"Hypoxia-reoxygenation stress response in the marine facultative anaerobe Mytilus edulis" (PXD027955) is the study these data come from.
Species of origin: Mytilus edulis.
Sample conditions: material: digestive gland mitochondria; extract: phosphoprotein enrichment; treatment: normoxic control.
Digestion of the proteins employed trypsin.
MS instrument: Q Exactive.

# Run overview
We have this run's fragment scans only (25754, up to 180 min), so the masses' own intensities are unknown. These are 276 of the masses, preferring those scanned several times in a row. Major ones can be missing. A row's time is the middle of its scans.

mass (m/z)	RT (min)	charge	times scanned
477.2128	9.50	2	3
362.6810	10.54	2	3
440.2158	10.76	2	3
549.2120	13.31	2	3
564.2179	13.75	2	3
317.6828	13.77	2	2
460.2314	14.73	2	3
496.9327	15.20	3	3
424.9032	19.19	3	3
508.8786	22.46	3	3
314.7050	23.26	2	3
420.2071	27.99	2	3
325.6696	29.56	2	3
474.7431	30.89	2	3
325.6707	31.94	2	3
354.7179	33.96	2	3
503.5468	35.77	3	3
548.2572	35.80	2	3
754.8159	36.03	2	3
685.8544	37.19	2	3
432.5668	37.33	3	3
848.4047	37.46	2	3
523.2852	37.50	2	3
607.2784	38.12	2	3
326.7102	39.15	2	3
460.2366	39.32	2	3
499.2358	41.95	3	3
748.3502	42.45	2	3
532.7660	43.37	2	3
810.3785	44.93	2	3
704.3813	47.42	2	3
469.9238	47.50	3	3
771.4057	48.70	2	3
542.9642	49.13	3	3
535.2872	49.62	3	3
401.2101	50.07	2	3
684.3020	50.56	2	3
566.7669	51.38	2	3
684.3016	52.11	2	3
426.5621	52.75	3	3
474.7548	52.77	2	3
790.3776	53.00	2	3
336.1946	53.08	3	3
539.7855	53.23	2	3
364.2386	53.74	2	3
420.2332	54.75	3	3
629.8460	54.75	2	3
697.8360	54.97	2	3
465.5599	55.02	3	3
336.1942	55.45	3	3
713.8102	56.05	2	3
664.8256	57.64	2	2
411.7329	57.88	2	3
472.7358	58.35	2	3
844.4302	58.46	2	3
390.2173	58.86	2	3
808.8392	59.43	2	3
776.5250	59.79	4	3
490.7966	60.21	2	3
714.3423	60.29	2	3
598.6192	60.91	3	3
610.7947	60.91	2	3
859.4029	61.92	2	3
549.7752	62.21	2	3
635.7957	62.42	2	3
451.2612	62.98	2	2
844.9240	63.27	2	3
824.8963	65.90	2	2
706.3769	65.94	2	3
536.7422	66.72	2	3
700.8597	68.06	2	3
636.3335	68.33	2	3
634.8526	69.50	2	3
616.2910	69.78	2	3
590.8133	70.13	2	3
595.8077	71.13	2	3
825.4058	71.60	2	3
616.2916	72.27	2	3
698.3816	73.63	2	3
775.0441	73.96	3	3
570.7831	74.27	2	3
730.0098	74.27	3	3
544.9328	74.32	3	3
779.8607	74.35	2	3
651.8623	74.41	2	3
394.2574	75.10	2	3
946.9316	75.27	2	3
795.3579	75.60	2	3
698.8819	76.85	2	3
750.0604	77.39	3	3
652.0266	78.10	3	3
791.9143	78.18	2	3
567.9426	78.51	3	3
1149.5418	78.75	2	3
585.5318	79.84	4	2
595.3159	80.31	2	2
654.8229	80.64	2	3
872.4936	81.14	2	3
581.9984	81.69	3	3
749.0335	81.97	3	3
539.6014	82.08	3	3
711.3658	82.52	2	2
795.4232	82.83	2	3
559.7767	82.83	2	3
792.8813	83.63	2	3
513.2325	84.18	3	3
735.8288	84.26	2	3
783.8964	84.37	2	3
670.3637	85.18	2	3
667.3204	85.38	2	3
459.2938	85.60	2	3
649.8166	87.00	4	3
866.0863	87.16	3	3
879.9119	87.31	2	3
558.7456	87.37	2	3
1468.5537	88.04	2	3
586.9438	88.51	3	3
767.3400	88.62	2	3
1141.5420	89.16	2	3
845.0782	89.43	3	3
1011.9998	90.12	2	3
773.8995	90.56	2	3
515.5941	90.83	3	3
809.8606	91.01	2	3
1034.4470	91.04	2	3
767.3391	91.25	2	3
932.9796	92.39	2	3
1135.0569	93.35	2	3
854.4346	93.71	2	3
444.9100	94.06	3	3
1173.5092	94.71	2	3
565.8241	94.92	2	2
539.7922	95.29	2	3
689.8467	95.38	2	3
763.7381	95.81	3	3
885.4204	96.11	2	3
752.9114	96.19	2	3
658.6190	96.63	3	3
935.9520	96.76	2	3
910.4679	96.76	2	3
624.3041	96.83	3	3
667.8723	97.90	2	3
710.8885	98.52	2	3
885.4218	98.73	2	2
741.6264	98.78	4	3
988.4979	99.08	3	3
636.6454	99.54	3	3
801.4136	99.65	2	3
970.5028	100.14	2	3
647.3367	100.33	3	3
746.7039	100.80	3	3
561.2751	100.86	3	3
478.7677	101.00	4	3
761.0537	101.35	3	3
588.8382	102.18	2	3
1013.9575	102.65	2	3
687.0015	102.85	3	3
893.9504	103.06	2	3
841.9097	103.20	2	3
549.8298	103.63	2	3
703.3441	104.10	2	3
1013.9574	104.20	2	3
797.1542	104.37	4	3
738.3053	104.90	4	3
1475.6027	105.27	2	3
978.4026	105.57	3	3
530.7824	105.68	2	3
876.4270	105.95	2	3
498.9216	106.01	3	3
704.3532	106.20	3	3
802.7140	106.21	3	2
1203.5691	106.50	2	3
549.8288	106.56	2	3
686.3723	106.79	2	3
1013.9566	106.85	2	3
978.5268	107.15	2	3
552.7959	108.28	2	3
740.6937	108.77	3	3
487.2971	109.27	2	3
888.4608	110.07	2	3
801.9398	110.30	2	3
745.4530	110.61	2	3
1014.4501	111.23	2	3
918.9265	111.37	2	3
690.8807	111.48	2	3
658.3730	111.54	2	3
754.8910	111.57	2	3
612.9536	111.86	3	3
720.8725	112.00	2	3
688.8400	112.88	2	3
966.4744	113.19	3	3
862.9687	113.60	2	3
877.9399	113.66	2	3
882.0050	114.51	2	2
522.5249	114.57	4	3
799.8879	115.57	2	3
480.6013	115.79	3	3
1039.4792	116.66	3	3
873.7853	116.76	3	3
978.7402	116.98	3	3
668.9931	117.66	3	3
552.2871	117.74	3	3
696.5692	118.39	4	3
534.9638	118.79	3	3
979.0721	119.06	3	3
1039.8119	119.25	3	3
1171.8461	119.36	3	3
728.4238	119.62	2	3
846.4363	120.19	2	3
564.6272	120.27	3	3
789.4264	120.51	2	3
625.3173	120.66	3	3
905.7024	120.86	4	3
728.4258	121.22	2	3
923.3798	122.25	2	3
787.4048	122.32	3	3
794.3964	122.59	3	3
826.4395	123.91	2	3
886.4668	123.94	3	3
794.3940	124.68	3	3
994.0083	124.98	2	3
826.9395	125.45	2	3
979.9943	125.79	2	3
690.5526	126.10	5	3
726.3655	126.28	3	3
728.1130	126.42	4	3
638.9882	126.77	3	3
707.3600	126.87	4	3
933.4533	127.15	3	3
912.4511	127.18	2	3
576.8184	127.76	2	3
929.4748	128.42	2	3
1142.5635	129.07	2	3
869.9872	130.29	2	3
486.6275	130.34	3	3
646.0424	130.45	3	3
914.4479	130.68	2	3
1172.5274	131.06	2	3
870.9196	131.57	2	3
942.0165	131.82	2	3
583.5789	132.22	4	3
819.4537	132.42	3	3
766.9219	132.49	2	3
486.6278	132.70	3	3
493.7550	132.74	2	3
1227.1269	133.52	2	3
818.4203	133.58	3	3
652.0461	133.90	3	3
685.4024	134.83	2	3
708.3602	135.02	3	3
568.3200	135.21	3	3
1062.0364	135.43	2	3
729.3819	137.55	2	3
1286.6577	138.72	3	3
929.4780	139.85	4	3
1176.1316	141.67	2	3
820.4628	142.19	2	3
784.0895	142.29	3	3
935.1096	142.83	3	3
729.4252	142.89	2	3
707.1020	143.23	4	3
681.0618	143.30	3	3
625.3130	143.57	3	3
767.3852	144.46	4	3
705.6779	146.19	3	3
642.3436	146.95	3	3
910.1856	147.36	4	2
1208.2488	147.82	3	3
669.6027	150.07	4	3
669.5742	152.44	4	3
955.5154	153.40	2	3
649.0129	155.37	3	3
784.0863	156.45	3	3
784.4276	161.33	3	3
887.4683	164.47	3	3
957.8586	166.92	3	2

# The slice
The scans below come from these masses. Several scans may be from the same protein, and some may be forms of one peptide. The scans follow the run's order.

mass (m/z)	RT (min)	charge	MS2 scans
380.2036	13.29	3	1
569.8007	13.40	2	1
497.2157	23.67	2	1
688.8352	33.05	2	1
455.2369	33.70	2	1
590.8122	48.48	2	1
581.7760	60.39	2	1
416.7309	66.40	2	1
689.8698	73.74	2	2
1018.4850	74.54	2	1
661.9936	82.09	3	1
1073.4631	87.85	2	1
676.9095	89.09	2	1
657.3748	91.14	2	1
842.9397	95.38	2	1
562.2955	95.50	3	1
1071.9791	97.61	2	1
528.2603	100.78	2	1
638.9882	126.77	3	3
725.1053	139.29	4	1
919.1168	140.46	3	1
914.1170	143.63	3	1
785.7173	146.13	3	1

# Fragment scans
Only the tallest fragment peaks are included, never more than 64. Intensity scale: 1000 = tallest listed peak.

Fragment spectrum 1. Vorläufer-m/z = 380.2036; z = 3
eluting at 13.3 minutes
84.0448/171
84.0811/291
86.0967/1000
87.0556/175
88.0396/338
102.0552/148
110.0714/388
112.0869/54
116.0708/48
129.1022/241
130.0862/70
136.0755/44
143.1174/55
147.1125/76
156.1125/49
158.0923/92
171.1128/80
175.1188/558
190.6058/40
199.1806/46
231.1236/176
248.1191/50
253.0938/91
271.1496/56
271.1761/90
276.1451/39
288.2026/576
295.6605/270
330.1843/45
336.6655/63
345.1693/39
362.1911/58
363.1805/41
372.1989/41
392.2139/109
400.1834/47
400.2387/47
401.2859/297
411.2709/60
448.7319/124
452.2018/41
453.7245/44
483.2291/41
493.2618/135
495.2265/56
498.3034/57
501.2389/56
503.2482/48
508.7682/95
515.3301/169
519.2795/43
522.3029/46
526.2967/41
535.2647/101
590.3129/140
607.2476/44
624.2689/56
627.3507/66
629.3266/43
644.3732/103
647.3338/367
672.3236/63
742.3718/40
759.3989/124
Proposed peptide: NKHDENLLR [confident, 99%]
Source protein: prostaglandin-endoperoxide synthase (MEDL_6265, A0A8S3Q8R8)
Peak assignments: 175.1188 (y1), 288.2026 (y2), 401.2859 (y3), 515.3301 (y4), 644.3732 (y5), 759.3989 (y6), 448.7319 (y7^2), 190.6058 (b3^2), 495.2265 (b4), 248.1191 (b4^2), 624.2689 (b5), 158.0923 (y1-NH3), 271.1761 (y2-NH3), 498.3034 (y4-NH3), 627.3507 (y5-NH3), 742.3718 (y6-NH3), 362.1911 (b3-H2O), 363.1805 (b3-NH3), 607.2476 (b5-NH3), 87.0556 (a1), 253.0938 (int. HD), 84.0448 (immonium E-H2O), 84.0811 (immonium K-NH3), 86.0967 (immonium L/I), 88.0396 (immonium D), 102.0552 (immonium E), 110.0714 (immonium H), 112.0869 (immonium R-NH3)

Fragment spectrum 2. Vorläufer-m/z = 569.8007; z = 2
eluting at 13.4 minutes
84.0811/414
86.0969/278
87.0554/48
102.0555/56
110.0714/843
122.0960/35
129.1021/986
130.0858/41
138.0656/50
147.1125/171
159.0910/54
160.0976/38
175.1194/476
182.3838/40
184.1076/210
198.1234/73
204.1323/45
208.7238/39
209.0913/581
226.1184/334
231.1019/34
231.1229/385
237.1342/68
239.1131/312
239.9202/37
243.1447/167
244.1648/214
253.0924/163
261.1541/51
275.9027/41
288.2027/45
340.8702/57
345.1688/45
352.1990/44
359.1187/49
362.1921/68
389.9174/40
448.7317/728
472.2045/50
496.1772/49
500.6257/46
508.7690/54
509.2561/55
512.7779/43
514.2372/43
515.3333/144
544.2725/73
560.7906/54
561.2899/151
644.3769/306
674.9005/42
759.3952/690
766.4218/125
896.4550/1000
Same neutral mass as scan 1, at another charge and at about the same time. Recurring here: that scan's y1, y2, y4, y5, y6 and y7^2.
Proposed peptide: NKHDENLLR [confident, 99%]
Source protein: prostaglandin-endoperoxide synthase (MEDL_6265, A0A8S3Q8R8)
Peak assignments: 175.1194 (y1), 288.2027 (y2), 515.3333 (y4), 644.3769 (y5), 759.3952 (y6), 896.4550 (y7), 448.7317 (y7^2), 512.7779 (y8^2), 243.1447 (b2), 226.1184 (b2-NH3), 362.1921 (b3-H2O), 239.1131 (b4-H2O^2), 87.0554 (a1), 560.7906 (precursor-H2O^2), 561.2899 (precursor-NH3^2), 253.0924 (int. HD), 359.1187 (int. DEN), 472.2045 (int. DENL), 496.1772 (int. HDEN), 84.0811 (immonium K-NH3), 86.0969 (immonium L/I), 102.0555 (immonium E), 110.0714 (immonium H)

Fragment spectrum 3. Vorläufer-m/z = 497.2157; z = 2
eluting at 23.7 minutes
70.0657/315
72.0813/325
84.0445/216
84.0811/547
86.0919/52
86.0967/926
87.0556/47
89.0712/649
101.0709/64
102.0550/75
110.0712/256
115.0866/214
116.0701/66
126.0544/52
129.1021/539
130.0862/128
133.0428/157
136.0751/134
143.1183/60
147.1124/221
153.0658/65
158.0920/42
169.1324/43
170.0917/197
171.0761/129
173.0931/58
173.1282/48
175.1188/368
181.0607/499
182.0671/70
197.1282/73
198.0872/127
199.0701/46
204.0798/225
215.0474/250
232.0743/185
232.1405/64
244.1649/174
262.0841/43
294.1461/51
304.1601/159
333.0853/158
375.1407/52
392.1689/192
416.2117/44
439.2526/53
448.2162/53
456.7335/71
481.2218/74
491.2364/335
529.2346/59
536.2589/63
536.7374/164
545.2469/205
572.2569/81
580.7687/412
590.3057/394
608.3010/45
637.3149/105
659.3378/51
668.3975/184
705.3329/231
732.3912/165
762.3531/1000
Proposed peptide: AC[Carbamidomethyl]GDVVC[Carbamidomethyl]GR [confident, 99%]
Source protein: FGD4 (MEDL_8697, A0A8S3QAB0)
Peak assignments: 175.1188 (y1), 232.1405 (y2), 392.1689 (y3), 491.2364 (y4), 590.3057 (y5), 705.3329 (y6), 762.3531 (y7), 232.0743 (b2), 158.0920 (y1-NH3), 375.1407 (y3-NH3), 204.0798 (a2), 333.0853 (int. C[Carbamidomethyl]GD), 72.0813 (immonium V), 133.0428 (immonium C(cam))

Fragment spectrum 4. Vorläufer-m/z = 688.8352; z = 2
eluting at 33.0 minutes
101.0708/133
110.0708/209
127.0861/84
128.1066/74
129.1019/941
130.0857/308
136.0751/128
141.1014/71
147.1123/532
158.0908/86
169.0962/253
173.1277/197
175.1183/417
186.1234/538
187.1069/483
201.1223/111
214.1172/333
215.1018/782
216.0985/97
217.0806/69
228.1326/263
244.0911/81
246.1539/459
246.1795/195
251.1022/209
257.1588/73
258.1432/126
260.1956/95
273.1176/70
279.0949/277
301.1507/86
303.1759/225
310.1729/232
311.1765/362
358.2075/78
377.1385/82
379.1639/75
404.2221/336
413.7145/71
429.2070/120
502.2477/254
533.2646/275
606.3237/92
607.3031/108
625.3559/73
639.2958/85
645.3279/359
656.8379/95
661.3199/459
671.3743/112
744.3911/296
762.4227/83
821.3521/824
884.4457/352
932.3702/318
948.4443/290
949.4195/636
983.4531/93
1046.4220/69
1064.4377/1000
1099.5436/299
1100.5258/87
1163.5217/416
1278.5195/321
Proposed peptide: NVSQGM[Oxidation]VGQVDAR [fairly confident, 90%]
Source protein: RuvB-like helicase (MEDL_60214, A0A8S3UQJ2)
Peak assignments: 175.1183 (y1), 246.1539 (y2), 645.3279 (y6), 744.3911 (y7), 948.4443 (y9), 1163.5217 (y11), 214.1172 (b2), 301.1507 (b3), 429.2070 (b4), 158.0908 (y1-NH3), 1099.5436 (y11-CH4SO), 186.1234 (a2), 101.0708 (immonium Q)

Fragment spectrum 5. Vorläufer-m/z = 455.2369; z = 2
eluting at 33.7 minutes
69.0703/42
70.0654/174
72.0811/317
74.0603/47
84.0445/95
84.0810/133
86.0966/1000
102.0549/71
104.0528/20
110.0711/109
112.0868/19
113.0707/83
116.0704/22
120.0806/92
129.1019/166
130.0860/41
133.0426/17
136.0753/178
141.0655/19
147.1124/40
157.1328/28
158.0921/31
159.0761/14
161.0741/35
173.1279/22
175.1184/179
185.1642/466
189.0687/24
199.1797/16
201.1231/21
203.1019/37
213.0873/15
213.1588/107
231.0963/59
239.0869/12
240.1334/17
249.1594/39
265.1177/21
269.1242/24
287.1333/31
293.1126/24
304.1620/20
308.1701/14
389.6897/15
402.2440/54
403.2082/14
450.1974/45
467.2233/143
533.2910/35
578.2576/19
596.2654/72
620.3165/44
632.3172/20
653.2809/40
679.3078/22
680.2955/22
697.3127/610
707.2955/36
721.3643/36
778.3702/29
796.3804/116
Proposed peptide: IVTEYER [confident, 99%]
Source protein: STOM (MEDL_37492, A0A8S3T114)
Peak assignments: 175.1184 (y1), 304.1620 (y2), 467.2233 (y3), 596.2654 (y4), 697.3127 (y5), 796.3804 (y6), 213.1588 (b2), 158.0921 (y1-NH3), 287.1333 (y2-NH3), 450.1974 (y3-NH3), 578.2576 (y4-H2O), 679.3078 (y5-H2O), 778.3702 (y6-H2O), 389.6897 (y6-H2O^2), 185.1642 (a2), 173.1279 (int. VT-CO), 201.1231 (int. VT), 203.1019 (int. TE-CO), 213.0873 (int. TE-H2O), 231.0963 (int. TE), 265.1177 (int. EY-CO), 293.1126 (int. EY), 72.0811 (immonium V), 74.0603 (immonium T), 84.0445 (immonium E-H2O), 86.0966 (immonium L/I), 102.0549 (immonium E), 112.0868 (immonium R-NH3), 136.0753 (immonium Y)

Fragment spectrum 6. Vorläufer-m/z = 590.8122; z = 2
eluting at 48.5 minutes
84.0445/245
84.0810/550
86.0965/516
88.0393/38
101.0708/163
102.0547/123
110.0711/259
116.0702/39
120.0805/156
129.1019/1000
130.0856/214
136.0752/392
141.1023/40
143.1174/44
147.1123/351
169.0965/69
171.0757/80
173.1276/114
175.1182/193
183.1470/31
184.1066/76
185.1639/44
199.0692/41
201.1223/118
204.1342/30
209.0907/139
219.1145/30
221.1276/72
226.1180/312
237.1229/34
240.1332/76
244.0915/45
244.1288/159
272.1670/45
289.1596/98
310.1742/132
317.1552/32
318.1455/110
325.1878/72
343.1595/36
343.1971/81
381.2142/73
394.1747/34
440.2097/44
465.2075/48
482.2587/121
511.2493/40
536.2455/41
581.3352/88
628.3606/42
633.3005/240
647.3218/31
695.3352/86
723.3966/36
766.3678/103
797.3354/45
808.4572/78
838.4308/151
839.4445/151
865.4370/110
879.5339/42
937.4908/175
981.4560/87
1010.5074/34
Proposed peptide: DKVDQLTAYK [confident, 99%]
Source protein: WH1 domain-containing protein (MEDL_30877, A0A8S3SFY1)
Peak assignments: 147.1123 (y1), 310.1742 (y2), 381.2142 (y3), 482.2587 (y4), 723.3966 (y6), 838.4308 (y7), 937.4908 (y8), 244.1288 (b2), 343.1971 (b3), 129.1019 (y1-H2O), 130.0856 (y1-NH3), 226.1180 (b2-H2O), 325.1878 (b3-H2O), 440.2097 (b4-H2O), 88.0393 (a1), 343.1595 (int. VDQ), 84.0445 (immonium Q-NH3), 84.0810 (immonium K-NH3), 86.0965 (immonium L/I), 101.0708 (immonium Q), 136.0752 (immonium Y)
Probable second peptide in the scan: VAM[Oxidation]VAGYGDVGK [z=2] - 204.1342 (y2), 318.1455 (b3), 695.3352 (y7), 766.3678 (y8), 865.4370 (y9)

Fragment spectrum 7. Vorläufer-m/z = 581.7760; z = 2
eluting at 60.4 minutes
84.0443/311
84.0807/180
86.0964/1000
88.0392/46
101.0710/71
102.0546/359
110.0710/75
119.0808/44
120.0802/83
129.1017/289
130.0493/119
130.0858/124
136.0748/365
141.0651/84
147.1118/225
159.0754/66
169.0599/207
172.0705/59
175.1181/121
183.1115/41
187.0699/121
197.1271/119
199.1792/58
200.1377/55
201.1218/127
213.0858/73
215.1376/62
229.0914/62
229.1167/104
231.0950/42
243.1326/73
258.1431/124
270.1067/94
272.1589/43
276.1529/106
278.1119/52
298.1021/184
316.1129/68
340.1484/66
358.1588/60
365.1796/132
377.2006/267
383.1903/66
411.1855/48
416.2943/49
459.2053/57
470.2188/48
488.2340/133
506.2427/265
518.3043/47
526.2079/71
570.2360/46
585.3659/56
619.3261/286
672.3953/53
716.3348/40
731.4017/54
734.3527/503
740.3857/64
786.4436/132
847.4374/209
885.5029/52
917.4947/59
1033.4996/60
Proposed peptide: EGELDIETEK [confident, 99%]
Source protein: Uncharacterized protein (MEDL_20514, A0A8S3RHB1)
Peak assignments: 147.1118 (y1), 276.1529 (y2), 377.2006 (y3), 506.2427 (y4), 619.3261 (y5), 734.3527 (y6), 847.4374 (y7), 1033.4996 (y9), 187.0699 (b2), 316.1129 (b3), 129.1017 (y1-H2O), 130.0858 (y1-NH3), 258.1431 (y2-H2O), 488.2340 (y4-H2O), 716.3348 (y6-H2O), 169.0599 (b2-H2O), 298.1021 (b3-H2O), 411.1855 (b4-H2O), 526.2079 (b5-H2O), 102.0546 (a1), 159.0754 (a2), 201.1218 (int. LD-CO), 213.0858 (int. ET-H2O), 215.1376 (int. EL-CO), 229.1167 (int. LD), 231.0950 (int. ET), 243.1326 (int. EL), 340.1484 (int. ELD-H2O), 358.1588 (int. ELD), 459.2053 (int. DIET), 84.0443 (immonium E-H2O), 84.0807 (immonium K-NH3), 86.0964 (immonium L/I), 88.0392 (immonium D)

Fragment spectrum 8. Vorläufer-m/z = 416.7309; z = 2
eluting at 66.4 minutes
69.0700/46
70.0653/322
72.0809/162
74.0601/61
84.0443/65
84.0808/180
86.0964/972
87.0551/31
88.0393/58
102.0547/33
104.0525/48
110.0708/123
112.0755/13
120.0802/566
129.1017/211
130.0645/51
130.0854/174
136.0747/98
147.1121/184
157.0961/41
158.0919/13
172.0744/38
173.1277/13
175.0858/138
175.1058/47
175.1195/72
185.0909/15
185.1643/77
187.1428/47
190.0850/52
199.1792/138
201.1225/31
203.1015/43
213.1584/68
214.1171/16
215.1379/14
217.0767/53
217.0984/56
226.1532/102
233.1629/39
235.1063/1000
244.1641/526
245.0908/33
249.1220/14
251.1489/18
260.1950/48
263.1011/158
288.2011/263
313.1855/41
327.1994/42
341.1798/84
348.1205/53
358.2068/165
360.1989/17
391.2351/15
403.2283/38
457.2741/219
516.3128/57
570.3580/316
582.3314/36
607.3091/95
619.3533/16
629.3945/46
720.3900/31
Proposed peptide: DFLVNPK [confident, 99%]
Source protein: prostaglandin-endoperoxide synthase (MEDL_6265, A0A8S3Q8R8)
Peak assignments: 147.1121 (y1), 244.1641 (y2), 358.2068 (y3), 457.2741 (y4), 570.3580 (y5), 263.1011 (b2), 129.1017 (y1-H2O), 130.0854 (y1-NH3), 226.1532 (y2-H2O), 341.1798 (y3-NH3), 245.0908 (b2-H2O), 88.0393 (a1), 235.1063 (a2), 185.1643 (int. LV-CO), 213.1584 (int. LV), 214.1171 (int. VN), 327.1994 (int. LVN), 70.0653 (immonium P), 72.0809 (immonium V), 84.0808 (immonium K-NH3), 86.0964 (immonium L/I), 87.0551 (immonium N), 120.0802 (immonium F)

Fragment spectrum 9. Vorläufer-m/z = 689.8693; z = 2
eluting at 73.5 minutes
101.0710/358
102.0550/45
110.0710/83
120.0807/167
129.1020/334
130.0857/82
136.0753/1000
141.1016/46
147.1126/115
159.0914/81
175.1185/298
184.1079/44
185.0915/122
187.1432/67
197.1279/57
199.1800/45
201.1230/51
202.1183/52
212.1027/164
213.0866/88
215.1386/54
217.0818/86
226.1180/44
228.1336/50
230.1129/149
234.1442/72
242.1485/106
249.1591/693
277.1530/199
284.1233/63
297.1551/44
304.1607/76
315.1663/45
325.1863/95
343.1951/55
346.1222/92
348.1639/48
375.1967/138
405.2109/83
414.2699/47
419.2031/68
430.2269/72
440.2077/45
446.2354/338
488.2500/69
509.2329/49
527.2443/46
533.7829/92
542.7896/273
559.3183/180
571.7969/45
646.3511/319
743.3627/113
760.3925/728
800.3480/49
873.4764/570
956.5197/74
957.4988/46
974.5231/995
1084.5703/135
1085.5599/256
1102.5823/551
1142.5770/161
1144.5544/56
Proposed peptide: YLQTLNSIAAER [confident, 99%]
Source protein: STOM (MEDL_37492, A0A8S3T114)
Peak assignments: 175.1185 (y1), 304.1607 (y2), 375.1967 (y3), 446.2354 (y4), 559.3183 (y5), 646.3511 (y6), 760.3925 (y7), 873.4764 (y8), 974.5231 (y9), 1102.5823 (y10), 277.1530 (b2), 405.2109 (b3), 315.1663 (y6-NH3^2), 743.3627 (y7-NH3), 956.5197 (y9-H2O), 957.4988 (y9-NH3), 1084.5703 (y10-H2O), 1085.5599 (y10-NH3), 542.7896 (y10-H2O^2), 488.2500 (b4-H2O), 249.1591 (a2), 187.1432 (int. TL-CO), 197.1279 (int. TL-H2O), 201.1230 (int. SI), 202.1183 (int. QT-CO), 212.1027 (int. QT-H2O), 215.1386 (int. TL), 228.1336 (int. LN), 230.1129 (int. QT), 242.1485 (int. LQ), 325.1863 (int. LQT-H2O), 343.1951 (int. LQT), 101.0710 (immonium Q), 102.0550 (immonium E), 136.0753 (immonium Y)

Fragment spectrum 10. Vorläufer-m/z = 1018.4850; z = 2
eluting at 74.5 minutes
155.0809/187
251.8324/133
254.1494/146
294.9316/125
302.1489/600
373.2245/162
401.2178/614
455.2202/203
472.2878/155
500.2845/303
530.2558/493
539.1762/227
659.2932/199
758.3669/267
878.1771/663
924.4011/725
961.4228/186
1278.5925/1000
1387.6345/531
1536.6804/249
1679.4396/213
Proposed peptide: VPGFVEEPEKPEDQHGEL [fairly confident, 90%]
Source protein: prostaglandin-endoperoxide synthase (MEDL_6265, A0A8S3Q8R8)
Peak assignments: 455.2202 (y4), 924.4011 (y8), 1278.5925 (y11), 1536.6804 (y13), 254.1494 (b3), 401.2178 (b4), 500.2845 (b5), 758.3669 (b7), 373.2245 (a4), 472.2878 (a5), 155.0809 (int. PG), 302.1489 (int. PGF), 530.2558 (int. PGFVE)

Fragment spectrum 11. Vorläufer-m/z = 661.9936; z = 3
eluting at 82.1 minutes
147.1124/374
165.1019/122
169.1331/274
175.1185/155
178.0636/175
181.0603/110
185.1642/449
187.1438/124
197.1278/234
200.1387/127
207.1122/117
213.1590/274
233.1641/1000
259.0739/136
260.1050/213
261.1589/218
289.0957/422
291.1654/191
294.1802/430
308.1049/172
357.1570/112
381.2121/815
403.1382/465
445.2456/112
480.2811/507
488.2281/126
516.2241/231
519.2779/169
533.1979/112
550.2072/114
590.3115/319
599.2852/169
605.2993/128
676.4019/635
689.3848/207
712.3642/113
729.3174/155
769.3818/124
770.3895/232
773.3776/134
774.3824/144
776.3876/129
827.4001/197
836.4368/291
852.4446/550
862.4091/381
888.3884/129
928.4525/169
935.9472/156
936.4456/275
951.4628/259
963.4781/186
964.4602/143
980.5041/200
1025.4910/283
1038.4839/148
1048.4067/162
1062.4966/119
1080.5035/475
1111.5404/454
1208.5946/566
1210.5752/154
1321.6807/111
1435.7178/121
Proposed peptide: LFC[Carbamidomethyl]QNIKEDC[Carbamidomethyl]PVVSFK [confident, 99%]
Source protein: prostaglandin-endoperoxide synthase (MEDL_6265, A0A8S3Q8R8)
Peak assignments: 147.1124 (y1), 294.1802 (y2), 381.2121 (y3), 480.2811 (y4), 676.4019 (y6), 836.4368 (y7), 951.4628 (y8), 1080.5035 (y9), 1208.5946 (y10), 1321.6807 (y11), 1435.7178 (y12), 862.4091 (y14^2), 935.9472 (y15^2), 261.1589 (b2), 1062.4966 (y9-H2O), 233.1641 (a2), 169.1331 (int. PV-CO), 197.1278 (int. PV), 289.0957 (int. C[Carbamidomethyl]Q), 308.1049 (int. FC[Carbamidomethyl]), 357.1570 (int. C[Carbamidomethyl]PV), 403.1382 (int. C[Carbamidomethyl]QN), 516.2241 (int. C[Carbamidomethyl]QNI), 533.1979 (int. KEDC[Carbamidomethyl]), 550.2072 (int. FC[Carbamidomethyl]QN), 936.4456 (y15^2 13C)

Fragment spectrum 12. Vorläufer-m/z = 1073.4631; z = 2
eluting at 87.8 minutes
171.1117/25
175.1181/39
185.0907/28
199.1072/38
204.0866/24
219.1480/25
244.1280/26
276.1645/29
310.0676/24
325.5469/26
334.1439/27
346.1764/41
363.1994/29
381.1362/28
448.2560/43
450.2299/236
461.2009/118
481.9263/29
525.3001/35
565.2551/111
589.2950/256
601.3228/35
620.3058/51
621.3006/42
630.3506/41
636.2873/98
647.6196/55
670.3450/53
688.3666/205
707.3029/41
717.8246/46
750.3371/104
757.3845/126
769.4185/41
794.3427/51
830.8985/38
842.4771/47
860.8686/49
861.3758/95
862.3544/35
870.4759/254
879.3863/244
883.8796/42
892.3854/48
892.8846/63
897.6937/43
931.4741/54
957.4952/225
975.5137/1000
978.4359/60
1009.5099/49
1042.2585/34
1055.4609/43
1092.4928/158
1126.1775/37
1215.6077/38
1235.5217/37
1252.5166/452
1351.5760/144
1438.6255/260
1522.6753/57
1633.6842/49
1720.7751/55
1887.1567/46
Proposed peptide: VFDPTM[Oxidation]SVC[Carbamidomethyl]NVENADSSTR at M+1 [confident, 98%]
Source protein: a variant or close relative of STOM (MEDL_37492, A0A8S3T114)
Peak assignments: 175.1181 (y1), 276.1645 (y2), 363.1994 (y3), 450.2299 (y4), 565.2551 (y5), 636.2873 (y6), 750.3371 (y7), 879.3863 (y8), 978.4359 (y9), 1092.4928 (y10), 1252.5166 (y11), 1351.5760 (y12), 1438.6255 (y13), 892.3854 (y16^2), 707.3029 (b6), 794.3427 (b7), 346.1764 (y3-NH3), 861.3758 (y8-H2O), 862.3544 (y8-NH3), 883.8796 (y16-NH3^2), 219.1480 (a2), 334.1439 (int. M[Oxidation]SV), 461.2009 (int. FDPT), 892.8846 (y16^2 13C)

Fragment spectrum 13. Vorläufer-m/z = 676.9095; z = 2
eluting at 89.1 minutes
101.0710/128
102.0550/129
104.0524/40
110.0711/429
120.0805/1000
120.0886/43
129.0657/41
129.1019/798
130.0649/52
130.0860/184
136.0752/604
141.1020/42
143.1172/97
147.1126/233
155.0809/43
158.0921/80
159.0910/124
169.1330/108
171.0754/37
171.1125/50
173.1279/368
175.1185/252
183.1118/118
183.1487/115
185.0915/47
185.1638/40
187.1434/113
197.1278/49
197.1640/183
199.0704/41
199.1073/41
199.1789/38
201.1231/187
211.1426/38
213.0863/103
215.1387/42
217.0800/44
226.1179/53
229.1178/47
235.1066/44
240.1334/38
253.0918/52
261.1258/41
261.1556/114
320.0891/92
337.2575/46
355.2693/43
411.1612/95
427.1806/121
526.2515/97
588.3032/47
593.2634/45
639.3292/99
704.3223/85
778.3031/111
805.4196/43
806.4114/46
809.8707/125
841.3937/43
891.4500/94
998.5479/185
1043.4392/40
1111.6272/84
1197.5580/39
Proposed peptide: KILPDVDVLVNK [tentative, 60%]
Source protein: prostaglandin-endoperoxide synthase (MEDL_6265, A0A8S3Q8R8), if the peptide is right
Peak assignments: 147.1126 (y1), 261.1556 (y2), 998.5479 (y9), 1111.6272 (y10), 355.2693 (b3), 129.1019 (y1-H2O), 130.0860 (y1-NH3), 337.2575 (b3-H2O)

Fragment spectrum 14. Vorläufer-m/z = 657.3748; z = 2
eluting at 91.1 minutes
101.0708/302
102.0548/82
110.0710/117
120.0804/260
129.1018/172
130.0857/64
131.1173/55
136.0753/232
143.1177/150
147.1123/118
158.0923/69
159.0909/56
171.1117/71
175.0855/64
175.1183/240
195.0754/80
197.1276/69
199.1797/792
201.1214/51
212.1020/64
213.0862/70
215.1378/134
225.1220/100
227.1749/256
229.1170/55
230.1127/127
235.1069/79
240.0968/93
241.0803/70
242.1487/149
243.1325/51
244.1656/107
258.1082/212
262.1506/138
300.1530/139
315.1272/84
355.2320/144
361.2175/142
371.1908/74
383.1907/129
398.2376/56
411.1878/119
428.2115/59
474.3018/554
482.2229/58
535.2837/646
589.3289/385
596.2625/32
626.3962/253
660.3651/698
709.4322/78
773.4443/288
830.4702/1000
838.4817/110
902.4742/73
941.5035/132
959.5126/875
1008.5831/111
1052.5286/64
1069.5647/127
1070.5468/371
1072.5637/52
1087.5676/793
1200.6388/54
Proposed peptide: IIQEGLADIVSR [confident, 99%]
Source protein: CTNND2 (MEDL_69376, A0A8S3VNP9)
Peak assignments: 175.1183 (y1), 262.1506 (y2), 361.2175 (y3), 474.3018 (y4), 589.3289 (y5), 660.3651 (y6), 773.4443 (y7), 830.4702 (y8), 959.5126 (y9), 1087.5676 (y10), 227.1749 (b2), 355.2320 (b3), 158.0923 (y1-NH3), 941.5035 (y9-H2O), 1069.5647 (y10-H2O), 1070.5468 (y10-NH3), 535.2837 (y10-H2O^2), 199.1797 (a2), 143.1177 (int. GL-CO), 171.1117 (int. GL), 201.1214 (int. DI-CO), 229.1170 (int. DI), 230.1127 (int. QE-CO), 240.0968 (int. QE-H2O), 242.1487 (int. IQ), 258.1082 (int. QE), 300.1530 (int. EGL), 315.1272 (int. QEG), 371.1908 (int. IQE), 428.2115 (int. IQEG), 101.0708 (immonium Q), 102.0548 (immonium E)

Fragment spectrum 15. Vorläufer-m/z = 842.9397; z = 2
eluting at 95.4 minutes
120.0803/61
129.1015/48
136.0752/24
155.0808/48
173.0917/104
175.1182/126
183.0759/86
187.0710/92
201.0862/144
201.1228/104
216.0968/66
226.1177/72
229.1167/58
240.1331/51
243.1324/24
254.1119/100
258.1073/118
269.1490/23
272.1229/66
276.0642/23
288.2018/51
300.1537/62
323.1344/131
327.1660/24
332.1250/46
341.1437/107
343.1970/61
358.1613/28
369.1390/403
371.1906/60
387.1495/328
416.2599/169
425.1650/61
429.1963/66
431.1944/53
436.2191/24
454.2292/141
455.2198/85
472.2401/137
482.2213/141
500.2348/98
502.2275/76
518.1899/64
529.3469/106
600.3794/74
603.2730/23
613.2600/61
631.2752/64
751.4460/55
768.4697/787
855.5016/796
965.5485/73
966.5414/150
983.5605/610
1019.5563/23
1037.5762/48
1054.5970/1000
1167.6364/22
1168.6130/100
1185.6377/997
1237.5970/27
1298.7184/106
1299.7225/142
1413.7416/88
Proposed peptide: EAADIMAQSPAAIQLR [confident, 99%]
Source protein: STOM (MEDL_37492, A0A8S3T114)
Peak assignments: 175.1182 (y1), 288.2018 (y2), 416.2599 (y3), 529.3469 (y4), 600.3794 (y5), 768.4697 (y7), 855.5016 (y8), 983.5605 (y9), 1054.5970 (y10), 1185.6377 (y11), 1298.7184 (y12), 1413.7416 (y13), 201.0862 (b2), 272.1229 (b3), 387.1495 (b4), 500.2348 (b5), 631.2752 (b6), 751.4460 (y7-NH3), 965.5485 (y9-H2O), 966.5414 (y9-NH3), 1037.5762 (y10-NH3), 1167.6364 (y11-H2O), 1168.6130 (y11-NH3), 183.0759 (b2-H2O), 254.1119 (b3-H2O), 369.1390 (b4-H2O), 482.2213 (b5-H2O), 613.2600 (b6-H2O), 173.0917 (a2), 472.2401 (a5), 187.0710 (int. AD), 201.1228 (int. DI-CO), 216.0968 (int. QS), 229.1167 (int. DI), 240.1331 (int. PAA), 258.1073 (int. AAD), 300.1537 (int. ADI), 327.1660 (int. SPAA), 371.1906 (int. AADI), 431.1944 (int. ADIM), 1299.7225 (y12 13C)

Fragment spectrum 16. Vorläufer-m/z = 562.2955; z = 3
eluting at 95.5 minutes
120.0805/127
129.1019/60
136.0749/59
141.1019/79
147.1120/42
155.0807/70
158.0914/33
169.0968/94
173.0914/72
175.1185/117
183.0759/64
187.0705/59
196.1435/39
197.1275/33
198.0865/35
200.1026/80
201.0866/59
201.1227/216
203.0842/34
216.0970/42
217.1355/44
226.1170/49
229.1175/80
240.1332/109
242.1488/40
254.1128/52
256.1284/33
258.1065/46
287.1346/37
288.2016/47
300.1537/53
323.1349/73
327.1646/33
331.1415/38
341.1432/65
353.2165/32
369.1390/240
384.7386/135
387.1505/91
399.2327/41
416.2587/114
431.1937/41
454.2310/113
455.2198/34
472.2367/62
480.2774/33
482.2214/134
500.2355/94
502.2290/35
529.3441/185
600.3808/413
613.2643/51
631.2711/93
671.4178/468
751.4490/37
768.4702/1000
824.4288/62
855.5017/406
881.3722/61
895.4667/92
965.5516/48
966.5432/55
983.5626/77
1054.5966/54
The same neutral mass as scan 15, in a different charge state and at about the same time. Recurring here: that scan's y2, y3, y4, y5, y7, y8, y9 and y10.
Proposed peptide: EAADIMAQSPAAIQLR [confident, 99%]
Source protein: STOM (MEDL_37492, A0A8S3T114)
Peak assignments: 175.1185 (y1), 288.2016 (y2), 416.2587 (y3), 529.3441 (y4), 600.3808 (y5), 671.4178 (y6), 768.4702 (y7), 384.7386 (y7^2), 855.5017 (y8), 983.5626 (y9), 1054.5966 (y10), 201.0866 (b2), 387.1505 (b4), 500.2355 (b5), 631.2711 (b6), 158.0914 (y1-NH3), 399.2327 (y3-NH3), 751.4490 (y7-NH3), 965.5516 (y9-H2O), 183.0759 (b2-H2O), 254.1128 (b3-H2O), 369.1390 (b4-H2O), 482.2214 (b5-H2O), 613.2643 (b6-H2O), 173.0914 (a2), 472.2367 (a5), 141.1019 (int. PA-CO), 169.0968 (int. PA), 187.0705 (int. AD), 198.0865 (int. QS-H2O), 200.1026 (int. AQ), 201.1227 (int. DI-CO), 203.0842 (int. MA), 216.0970 (int. QS), 229.1175 (int. DI), 240.1332 (int. PAA), 242.1488 (int. IQ), 256.1284 (int. SPA), 258.1065 (int. AAD), 287.1346 (int. AQS), 300.1537 (int. ADI), 327.1646 (int. SPAA), 331.1415 (int. MAQ), 353.2165 (int. PAAI), 431.1937 (int. ADIM)

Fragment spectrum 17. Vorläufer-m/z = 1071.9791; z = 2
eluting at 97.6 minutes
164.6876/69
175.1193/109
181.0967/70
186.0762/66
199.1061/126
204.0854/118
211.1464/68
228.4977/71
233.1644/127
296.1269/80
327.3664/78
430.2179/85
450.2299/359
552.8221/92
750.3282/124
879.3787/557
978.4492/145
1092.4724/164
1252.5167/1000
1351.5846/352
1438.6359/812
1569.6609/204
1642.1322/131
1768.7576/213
Proposed peptide: IFDPTMSVC[Carbamidomethyl]NVENADSSTR [confident, 99%]
Source protein: STOM (MEDL_37492, A0A8S3T114)
Peak assignments: 175.1193 (y1), 450.2299 (y4), 750.3282 (y7), 879.3787 (y8), 978.4492 (y9), 1092.4724 (y10), 1252.5167 (y11), 1351.5846 (y12), 1438.6359 (y13), 1569.6609 (y14), 233.1644 (a2), 181.0967 (int. PT-H2O), 199.1061 (int. PT)

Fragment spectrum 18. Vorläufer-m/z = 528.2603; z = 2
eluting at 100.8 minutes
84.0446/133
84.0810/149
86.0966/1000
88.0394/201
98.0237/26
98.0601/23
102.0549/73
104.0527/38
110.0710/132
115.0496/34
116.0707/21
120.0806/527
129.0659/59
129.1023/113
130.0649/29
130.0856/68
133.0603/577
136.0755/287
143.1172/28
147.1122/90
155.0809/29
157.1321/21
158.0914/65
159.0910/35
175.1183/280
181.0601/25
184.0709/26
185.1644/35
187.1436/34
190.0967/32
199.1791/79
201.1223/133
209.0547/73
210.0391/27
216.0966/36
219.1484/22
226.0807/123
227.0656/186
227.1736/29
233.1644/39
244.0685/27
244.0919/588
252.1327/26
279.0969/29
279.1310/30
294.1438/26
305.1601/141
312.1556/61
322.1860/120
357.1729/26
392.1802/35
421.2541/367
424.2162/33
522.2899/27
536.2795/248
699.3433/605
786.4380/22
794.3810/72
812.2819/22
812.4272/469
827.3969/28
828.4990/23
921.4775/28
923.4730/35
Proposed peptide: DQIYDVFR [confident, 99%]
Source protein: RNA helicase (MEDL_16796, A0A8S3R558)
Peak assignments: 175.1183 (y1), 322.1860 (y2), 421.2541 (y3), 536.2795 (y4), 699.3433 (y5), 812.4272 (y6), 244.0919 (b2), 357.1729 (b3), 158.0914 (y1-NH3), 305.1601 (y2-NH3), 226.0807 (b2-H2O), 227.0656 (b2-NH3), 88.0394 (a1), 216.0966 (a2), 279.0969 (int. YD), 392.1802 (int. IYD), 84.0446 (immonium Q-NH3), 86.0966 (immonium L/I), 120.0806 (immonium F), 136.0755 (immonium Y)

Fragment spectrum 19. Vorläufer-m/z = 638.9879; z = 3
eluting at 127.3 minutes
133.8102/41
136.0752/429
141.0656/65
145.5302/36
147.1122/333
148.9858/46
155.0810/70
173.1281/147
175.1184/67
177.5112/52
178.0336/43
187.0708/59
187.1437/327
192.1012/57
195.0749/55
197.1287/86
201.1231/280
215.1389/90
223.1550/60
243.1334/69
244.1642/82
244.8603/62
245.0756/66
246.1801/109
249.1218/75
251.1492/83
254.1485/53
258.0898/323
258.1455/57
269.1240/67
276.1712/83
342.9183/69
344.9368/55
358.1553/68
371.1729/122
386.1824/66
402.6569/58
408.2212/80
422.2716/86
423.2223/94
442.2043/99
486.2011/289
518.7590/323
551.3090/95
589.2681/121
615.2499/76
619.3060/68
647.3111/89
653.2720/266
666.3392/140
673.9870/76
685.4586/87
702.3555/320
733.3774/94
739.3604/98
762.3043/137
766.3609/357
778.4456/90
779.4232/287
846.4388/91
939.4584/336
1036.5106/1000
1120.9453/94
Proposed peptide: GPGM[Oxidation]FFILPC[Carbamidomethyl]LDEFKK [confident, 99%]
Source protein: STOM (MEDL_37492, A0A8S3T114)
Peak assignments: 147.1122 (y1), 422.2716 (y3), 551.3090 (y4), 666.3392 (y5), 779.4232 (y6), 939.4584 (y7), 1036.5106 (y8), 518.7590 (y8^2), 155.0810 (b2), 653.2720 (b6), 766.3609 (b7), 442.2043 (b5-CH4SO), 702.3555 (b7-CH4SO), 371.1729 (int. LPC[Carbamidomethyl]), 486.2011 (int. PC[Carbamidomethyl]LD), 762.3043 (int. PC[Carbamidomethyl]LDEF)

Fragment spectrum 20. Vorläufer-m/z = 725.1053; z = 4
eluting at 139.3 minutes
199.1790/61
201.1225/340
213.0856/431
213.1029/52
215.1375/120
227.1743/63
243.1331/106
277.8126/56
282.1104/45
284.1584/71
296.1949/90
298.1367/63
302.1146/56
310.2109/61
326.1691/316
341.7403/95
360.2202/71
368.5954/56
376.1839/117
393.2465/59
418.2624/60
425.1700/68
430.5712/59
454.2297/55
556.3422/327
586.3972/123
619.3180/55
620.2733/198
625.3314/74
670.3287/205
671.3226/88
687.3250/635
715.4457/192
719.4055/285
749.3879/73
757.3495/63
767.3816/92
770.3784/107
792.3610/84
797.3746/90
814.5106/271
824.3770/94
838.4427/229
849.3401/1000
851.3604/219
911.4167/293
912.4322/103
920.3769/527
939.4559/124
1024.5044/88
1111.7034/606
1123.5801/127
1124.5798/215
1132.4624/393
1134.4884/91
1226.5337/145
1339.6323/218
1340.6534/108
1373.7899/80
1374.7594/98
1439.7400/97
Proposed peptide: GRYNENDAPDLLTVIDSLSHPDDNVK [fairly confident, 90%]
Source protein: a variant or close relative of CTNND2 (MEDL_69376, A0A8S3VNP9)
Peak assignments: 360.2202 (y3), 687.3250 (y6), 824.3770 (y7), 911.4167 (y8), 1024.5044 (y9), 1226.5337 (y11), 1339.6323 (y12), 670.3287 (y12^2), 770.3784 (y14^2), 620.2733 (b5), 849.3401 (b7), 425.1700 (b7^2), 920.3769 (b8), 1132.4624 (b10), 326.1691 (int. PDL)

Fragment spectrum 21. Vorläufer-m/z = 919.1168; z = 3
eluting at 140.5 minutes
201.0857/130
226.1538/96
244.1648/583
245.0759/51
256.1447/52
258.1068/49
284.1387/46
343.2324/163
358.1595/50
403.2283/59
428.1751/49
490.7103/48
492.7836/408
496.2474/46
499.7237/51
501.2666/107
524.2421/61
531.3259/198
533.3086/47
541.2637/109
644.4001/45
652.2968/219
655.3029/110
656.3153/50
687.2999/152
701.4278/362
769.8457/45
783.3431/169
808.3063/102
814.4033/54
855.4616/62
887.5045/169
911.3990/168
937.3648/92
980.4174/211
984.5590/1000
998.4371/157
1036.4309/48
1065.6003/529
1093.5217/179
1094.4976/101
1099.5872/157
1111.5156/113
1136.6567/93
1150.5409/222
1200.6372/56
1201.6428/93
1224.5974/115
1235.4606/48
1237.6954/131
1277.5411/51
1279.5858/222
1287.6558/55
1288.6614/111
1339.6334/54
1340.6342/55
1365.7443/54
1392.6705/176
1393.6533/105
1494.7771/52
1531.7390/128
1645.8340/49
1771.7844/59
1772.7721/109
Proposed peptide: DSIAHQMQSILDESTDPWGIKVER [confident, 99%]
Source protein: STOM (MEDL_37492, A0A8S3T114)
Peak assignments: 403.2283 (y3), 531.3259 (y4), 644.4001 (y5), 701.4278 (y6), 887.5045 (y7), 984.5590 (y8), 492.7836 (y8^2), 1099.5872 (y9), 1200.6372 (y10), 1287.6558 (y11), 1531.7390 (y13), 524.2421 (b5), 652.2968 (b6), 783.3431 (b7), 911.3990 (b8), 998.4371 (b9), 499.7237 (b9^2), 1111.5156 (b10), 1224.5974 (b11), 1339.6334 (b12), 1771.7844 (b16), 814.4033 (y14-NH3^2), 980.4174 (b9-H2O), 490.7103 (b9-H2O^2), 1093.5217 (b10-H2O), 1094.4976 (b10-NH3), 769.8457 (b14-NH3^2), 496.2474 (a5), 245.0759 (int. DE), 256.1447 (int. PW-CO), 284.1387 (int. PW), 358.1595 (int. LDE), 1340.6342 (b12 13C)

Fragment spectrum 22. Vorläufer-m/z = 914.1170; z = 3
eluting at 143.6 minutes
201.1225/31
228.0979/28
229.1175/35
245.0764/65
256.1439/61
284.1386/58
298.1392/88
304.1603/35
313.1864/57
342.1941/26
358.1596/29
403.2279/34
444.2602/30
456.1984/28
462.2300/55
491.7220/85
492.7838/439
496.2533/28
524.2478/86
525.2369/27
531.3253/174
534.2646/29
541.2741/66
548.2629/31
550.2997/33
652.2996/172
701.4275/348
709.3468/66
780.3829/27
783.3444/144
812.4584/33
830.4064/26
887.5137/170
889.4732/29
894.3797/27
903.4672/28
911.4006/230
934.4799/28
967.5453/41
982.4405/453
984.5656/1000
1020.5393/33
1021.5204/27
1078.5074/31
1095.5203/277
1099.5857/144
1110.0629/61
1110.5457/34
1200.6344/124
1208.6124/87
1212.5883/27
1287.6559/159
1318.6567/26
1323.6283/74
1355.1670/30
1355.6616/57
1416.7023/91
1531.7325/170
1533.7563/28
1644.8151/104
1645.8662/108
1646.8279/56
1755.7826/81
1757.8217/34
Proposed peptide: DSIAAQMQHILDESTDPWGIKVER at M+1 [confident, 99%]
Source protein: a variant or close relative of STOM (MEDL_37492, A0A8S3T114)
Peak assignments: 304.1603 (y2), 403.2279 (y3), 531.3253 (y4), 701.4275 (y6), 887.5137 (y7), 444.2602 (y7^2), 984.5656 (y8), 492.7838 (y8^2), 1099.5857 (y9), 550.2997 (y9^2), 1200.6344 (y10), 1287.6559 (y11), 1416.7023 (y12), 1531.7325 (y13), 1644.8151 (y14), 1212.5883 (y21^2), 982.4405 (b9), 491.7220 (b9^2), 1095.5203 (b10), 548.2629 (b10^2), 1208.6124 (b11), 1323.6283 (b12), 1755.7826 (b16), 967.5453 (y8-NH3), 298.1392 (b3-H2O), 1078.5074 (b10-NH3), 201.1225 (int. SI), 229.1175 (int. LD), 245.0764 (int. DE), 256.1439 (int. PW-CO), 284.1386 (int. PW), 358.1596 (int. LDE)

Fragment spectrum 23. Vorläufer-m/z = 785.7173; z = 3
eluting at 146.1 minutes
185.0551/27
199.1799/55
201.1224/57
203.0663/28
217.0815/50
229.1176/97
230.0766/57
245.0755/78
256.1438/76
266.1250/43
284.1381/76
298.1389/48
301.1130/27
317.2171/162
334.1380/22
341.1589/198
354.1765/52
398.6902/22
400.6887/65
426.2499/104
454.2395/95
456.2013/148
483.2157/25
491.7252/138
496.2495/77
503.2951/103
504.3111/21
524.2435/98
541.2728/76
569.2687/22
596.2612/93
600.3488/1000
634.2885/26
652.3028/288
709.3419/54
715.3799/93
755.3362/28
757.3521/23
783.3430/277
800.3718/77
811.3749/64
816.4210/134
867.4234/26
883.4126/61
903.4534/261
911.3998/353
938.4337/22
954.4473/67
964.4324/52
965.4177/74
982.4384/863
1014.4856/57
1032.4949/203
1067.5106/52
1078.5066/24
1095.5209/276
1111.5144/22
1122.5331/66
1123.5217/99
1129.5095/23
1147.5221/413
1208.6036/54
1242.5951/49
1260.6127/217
Proposed peptide: DSIAAQMQHILDESTDPWGIK [confident, 99%]
Source protein: a variant or close relative of STOM (MEDL_37492, A0A8S3T114)
Peak assignments: 317.2171 (y3), 503.2951 (y4), 600.3488 (y5), 715.3799 (y6), 816.4210 (y7), 903.4534 (y8), 1032.4949 (y9), 1147.5221 (y10), 1260.6127 (y11), 203.0663 (b2), 982.4384 (b9), 491.7252 (b9^2), 1095.5209 (b10), 1208.6036 (b11), 1014.4856 (y9-H2O), 1129.5095 (y10-H2O), 1242.5951 (y11-H2O), 185.0551 (b2-H2O), 298.1389 (b3-H2O), 964.4324 (b9-H2O), 965.4177 (b9-NH3), 954.4473 (a9), 201.1224 (int. SI), 217.0815 (int. ES), 229.1176 (int. LD), 245.0755 (int. DE), 256.1438 (int. PW-CO), 266.1250 (int. QH), 284.1381 (int. PW), 341.1589 (int. PWG), 454.2395 (int. PWGI)

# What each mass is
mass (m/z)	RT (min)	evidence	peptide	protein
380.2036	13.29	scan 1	NKHDENLLR	prostaglandin-endoperoxide synthase (A0A8S3Q8R8)
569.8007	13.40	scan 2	NKHDENLLR	prostaglandin-endoperoxide synthase (A0A8S3Q8R8)
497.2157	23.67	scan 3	AC[Carbamidomethyl]GDVVC[Carbamidomethyl]GR	FGD4 (A0A8S3QAB0)
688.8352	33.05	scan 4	NVSQGM[Oxidation]VGQVDAR	RuvB-like helicase (A0A8S3UQJ2)
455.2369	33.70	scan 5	IVTEYER	STOM (A0A8S3T114)
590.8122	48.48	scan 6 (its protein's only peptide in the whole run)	DKVDQLTAYK	WH1 domain-containing protein (A0A8S3SFY1) (rests on one peptide)
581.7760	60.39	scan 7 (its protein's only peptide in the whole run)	EGELDIETEK	Uncharacterized protein (A0A8S3RHB1) (rests on one peptide)
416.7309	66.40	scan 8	DFLVNPK	prostaglandin-endoperoxide synthase (A0A8S3Q8R8)
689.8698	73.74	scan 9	YLQTLNSIAAER	STOM (A0A8S3T114)
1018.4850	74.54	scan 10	VPGFVEEPEKPEDQHGEL	prostaglandin-endoperoxide synthase (A0A8S3Q8R8)
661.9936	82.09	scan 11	LFC[Carbamidomethyl]QNIKEDC[Carbamidomethyl]PVVSFK	prostaglandin-endoperoxide synthase (A0A8S3Q8R8)
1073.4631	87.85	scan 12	VFDPTM[Oxidation]SVC[Carbamidomethyl]NVENADSSTR at M+1	a variant or close relative of STOM (A0A8S3T114)
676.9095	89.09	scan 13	KILPDVDVLVNK (uncertain)	prostaglandin-endoperoxide synthase (A0A8S3Q8R8), if the peptide is right
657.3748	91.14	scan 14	IIQEGLADIVSR	CTNND2 (A0A8S3VNP9)
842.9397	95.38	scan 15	EAADIMAQSPAAIQLR	STOM (A0A8S3T114)
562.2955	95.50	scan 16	EAADIMAQSPAAIQLR	STOM (A0A8S3T114)
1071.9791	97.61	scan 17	IFDPTMSVC[Carbamidomethyl]NVENADSSTR	STOM (A0A8S3T114)
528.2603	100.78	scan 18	DQIYDVFR	RNA helicase (A0A8S3R558)
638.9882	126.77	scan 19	GPGM[Oxidation]FFILPC[Carbamidomethyl]LDEFKK	STOM (A0A8S3T114)
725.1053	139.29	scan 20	GRYNENDAPDLLTVIDSLSHPDDNVK	a variant or close relative of CTNND2 (A0A8S3VNP9)
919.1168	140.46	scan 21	DSIAHQMQSILDESTDPWGIKVER	STOM (A0A8S3T114)
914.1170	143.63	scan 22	DSIAAQMQHILDESTDPWGIKVER at M+1	a variant or close relative of STOM (A0A8S3T114)
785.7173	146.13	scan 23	DSIAAQMQHILDESTDPWGIK	a variant or close relative of STOM (A0A8S3T114)

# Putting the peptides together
- Scans 1, 2, 8, 10 and 11: 4 peptides of prostaglandin-endoperoxide synthase (MEDL_6265, A0A8S3Q8R8). These scans cover residues 249-257, 392-398 and 552-585 of its 585 residues. Scan 13 may belong here too.
- Scans 5, 9, 12, 15, 16, 17, 19, 21, 22 and 23: 9 peptides of STOM (MEDL_37492, A0A8S3T114) or of its close relatives.
- Scans 14 and 20: 2 peptides of CTNND2 (MEDL_69376, A0A8S3VNP9) or of its close relatives.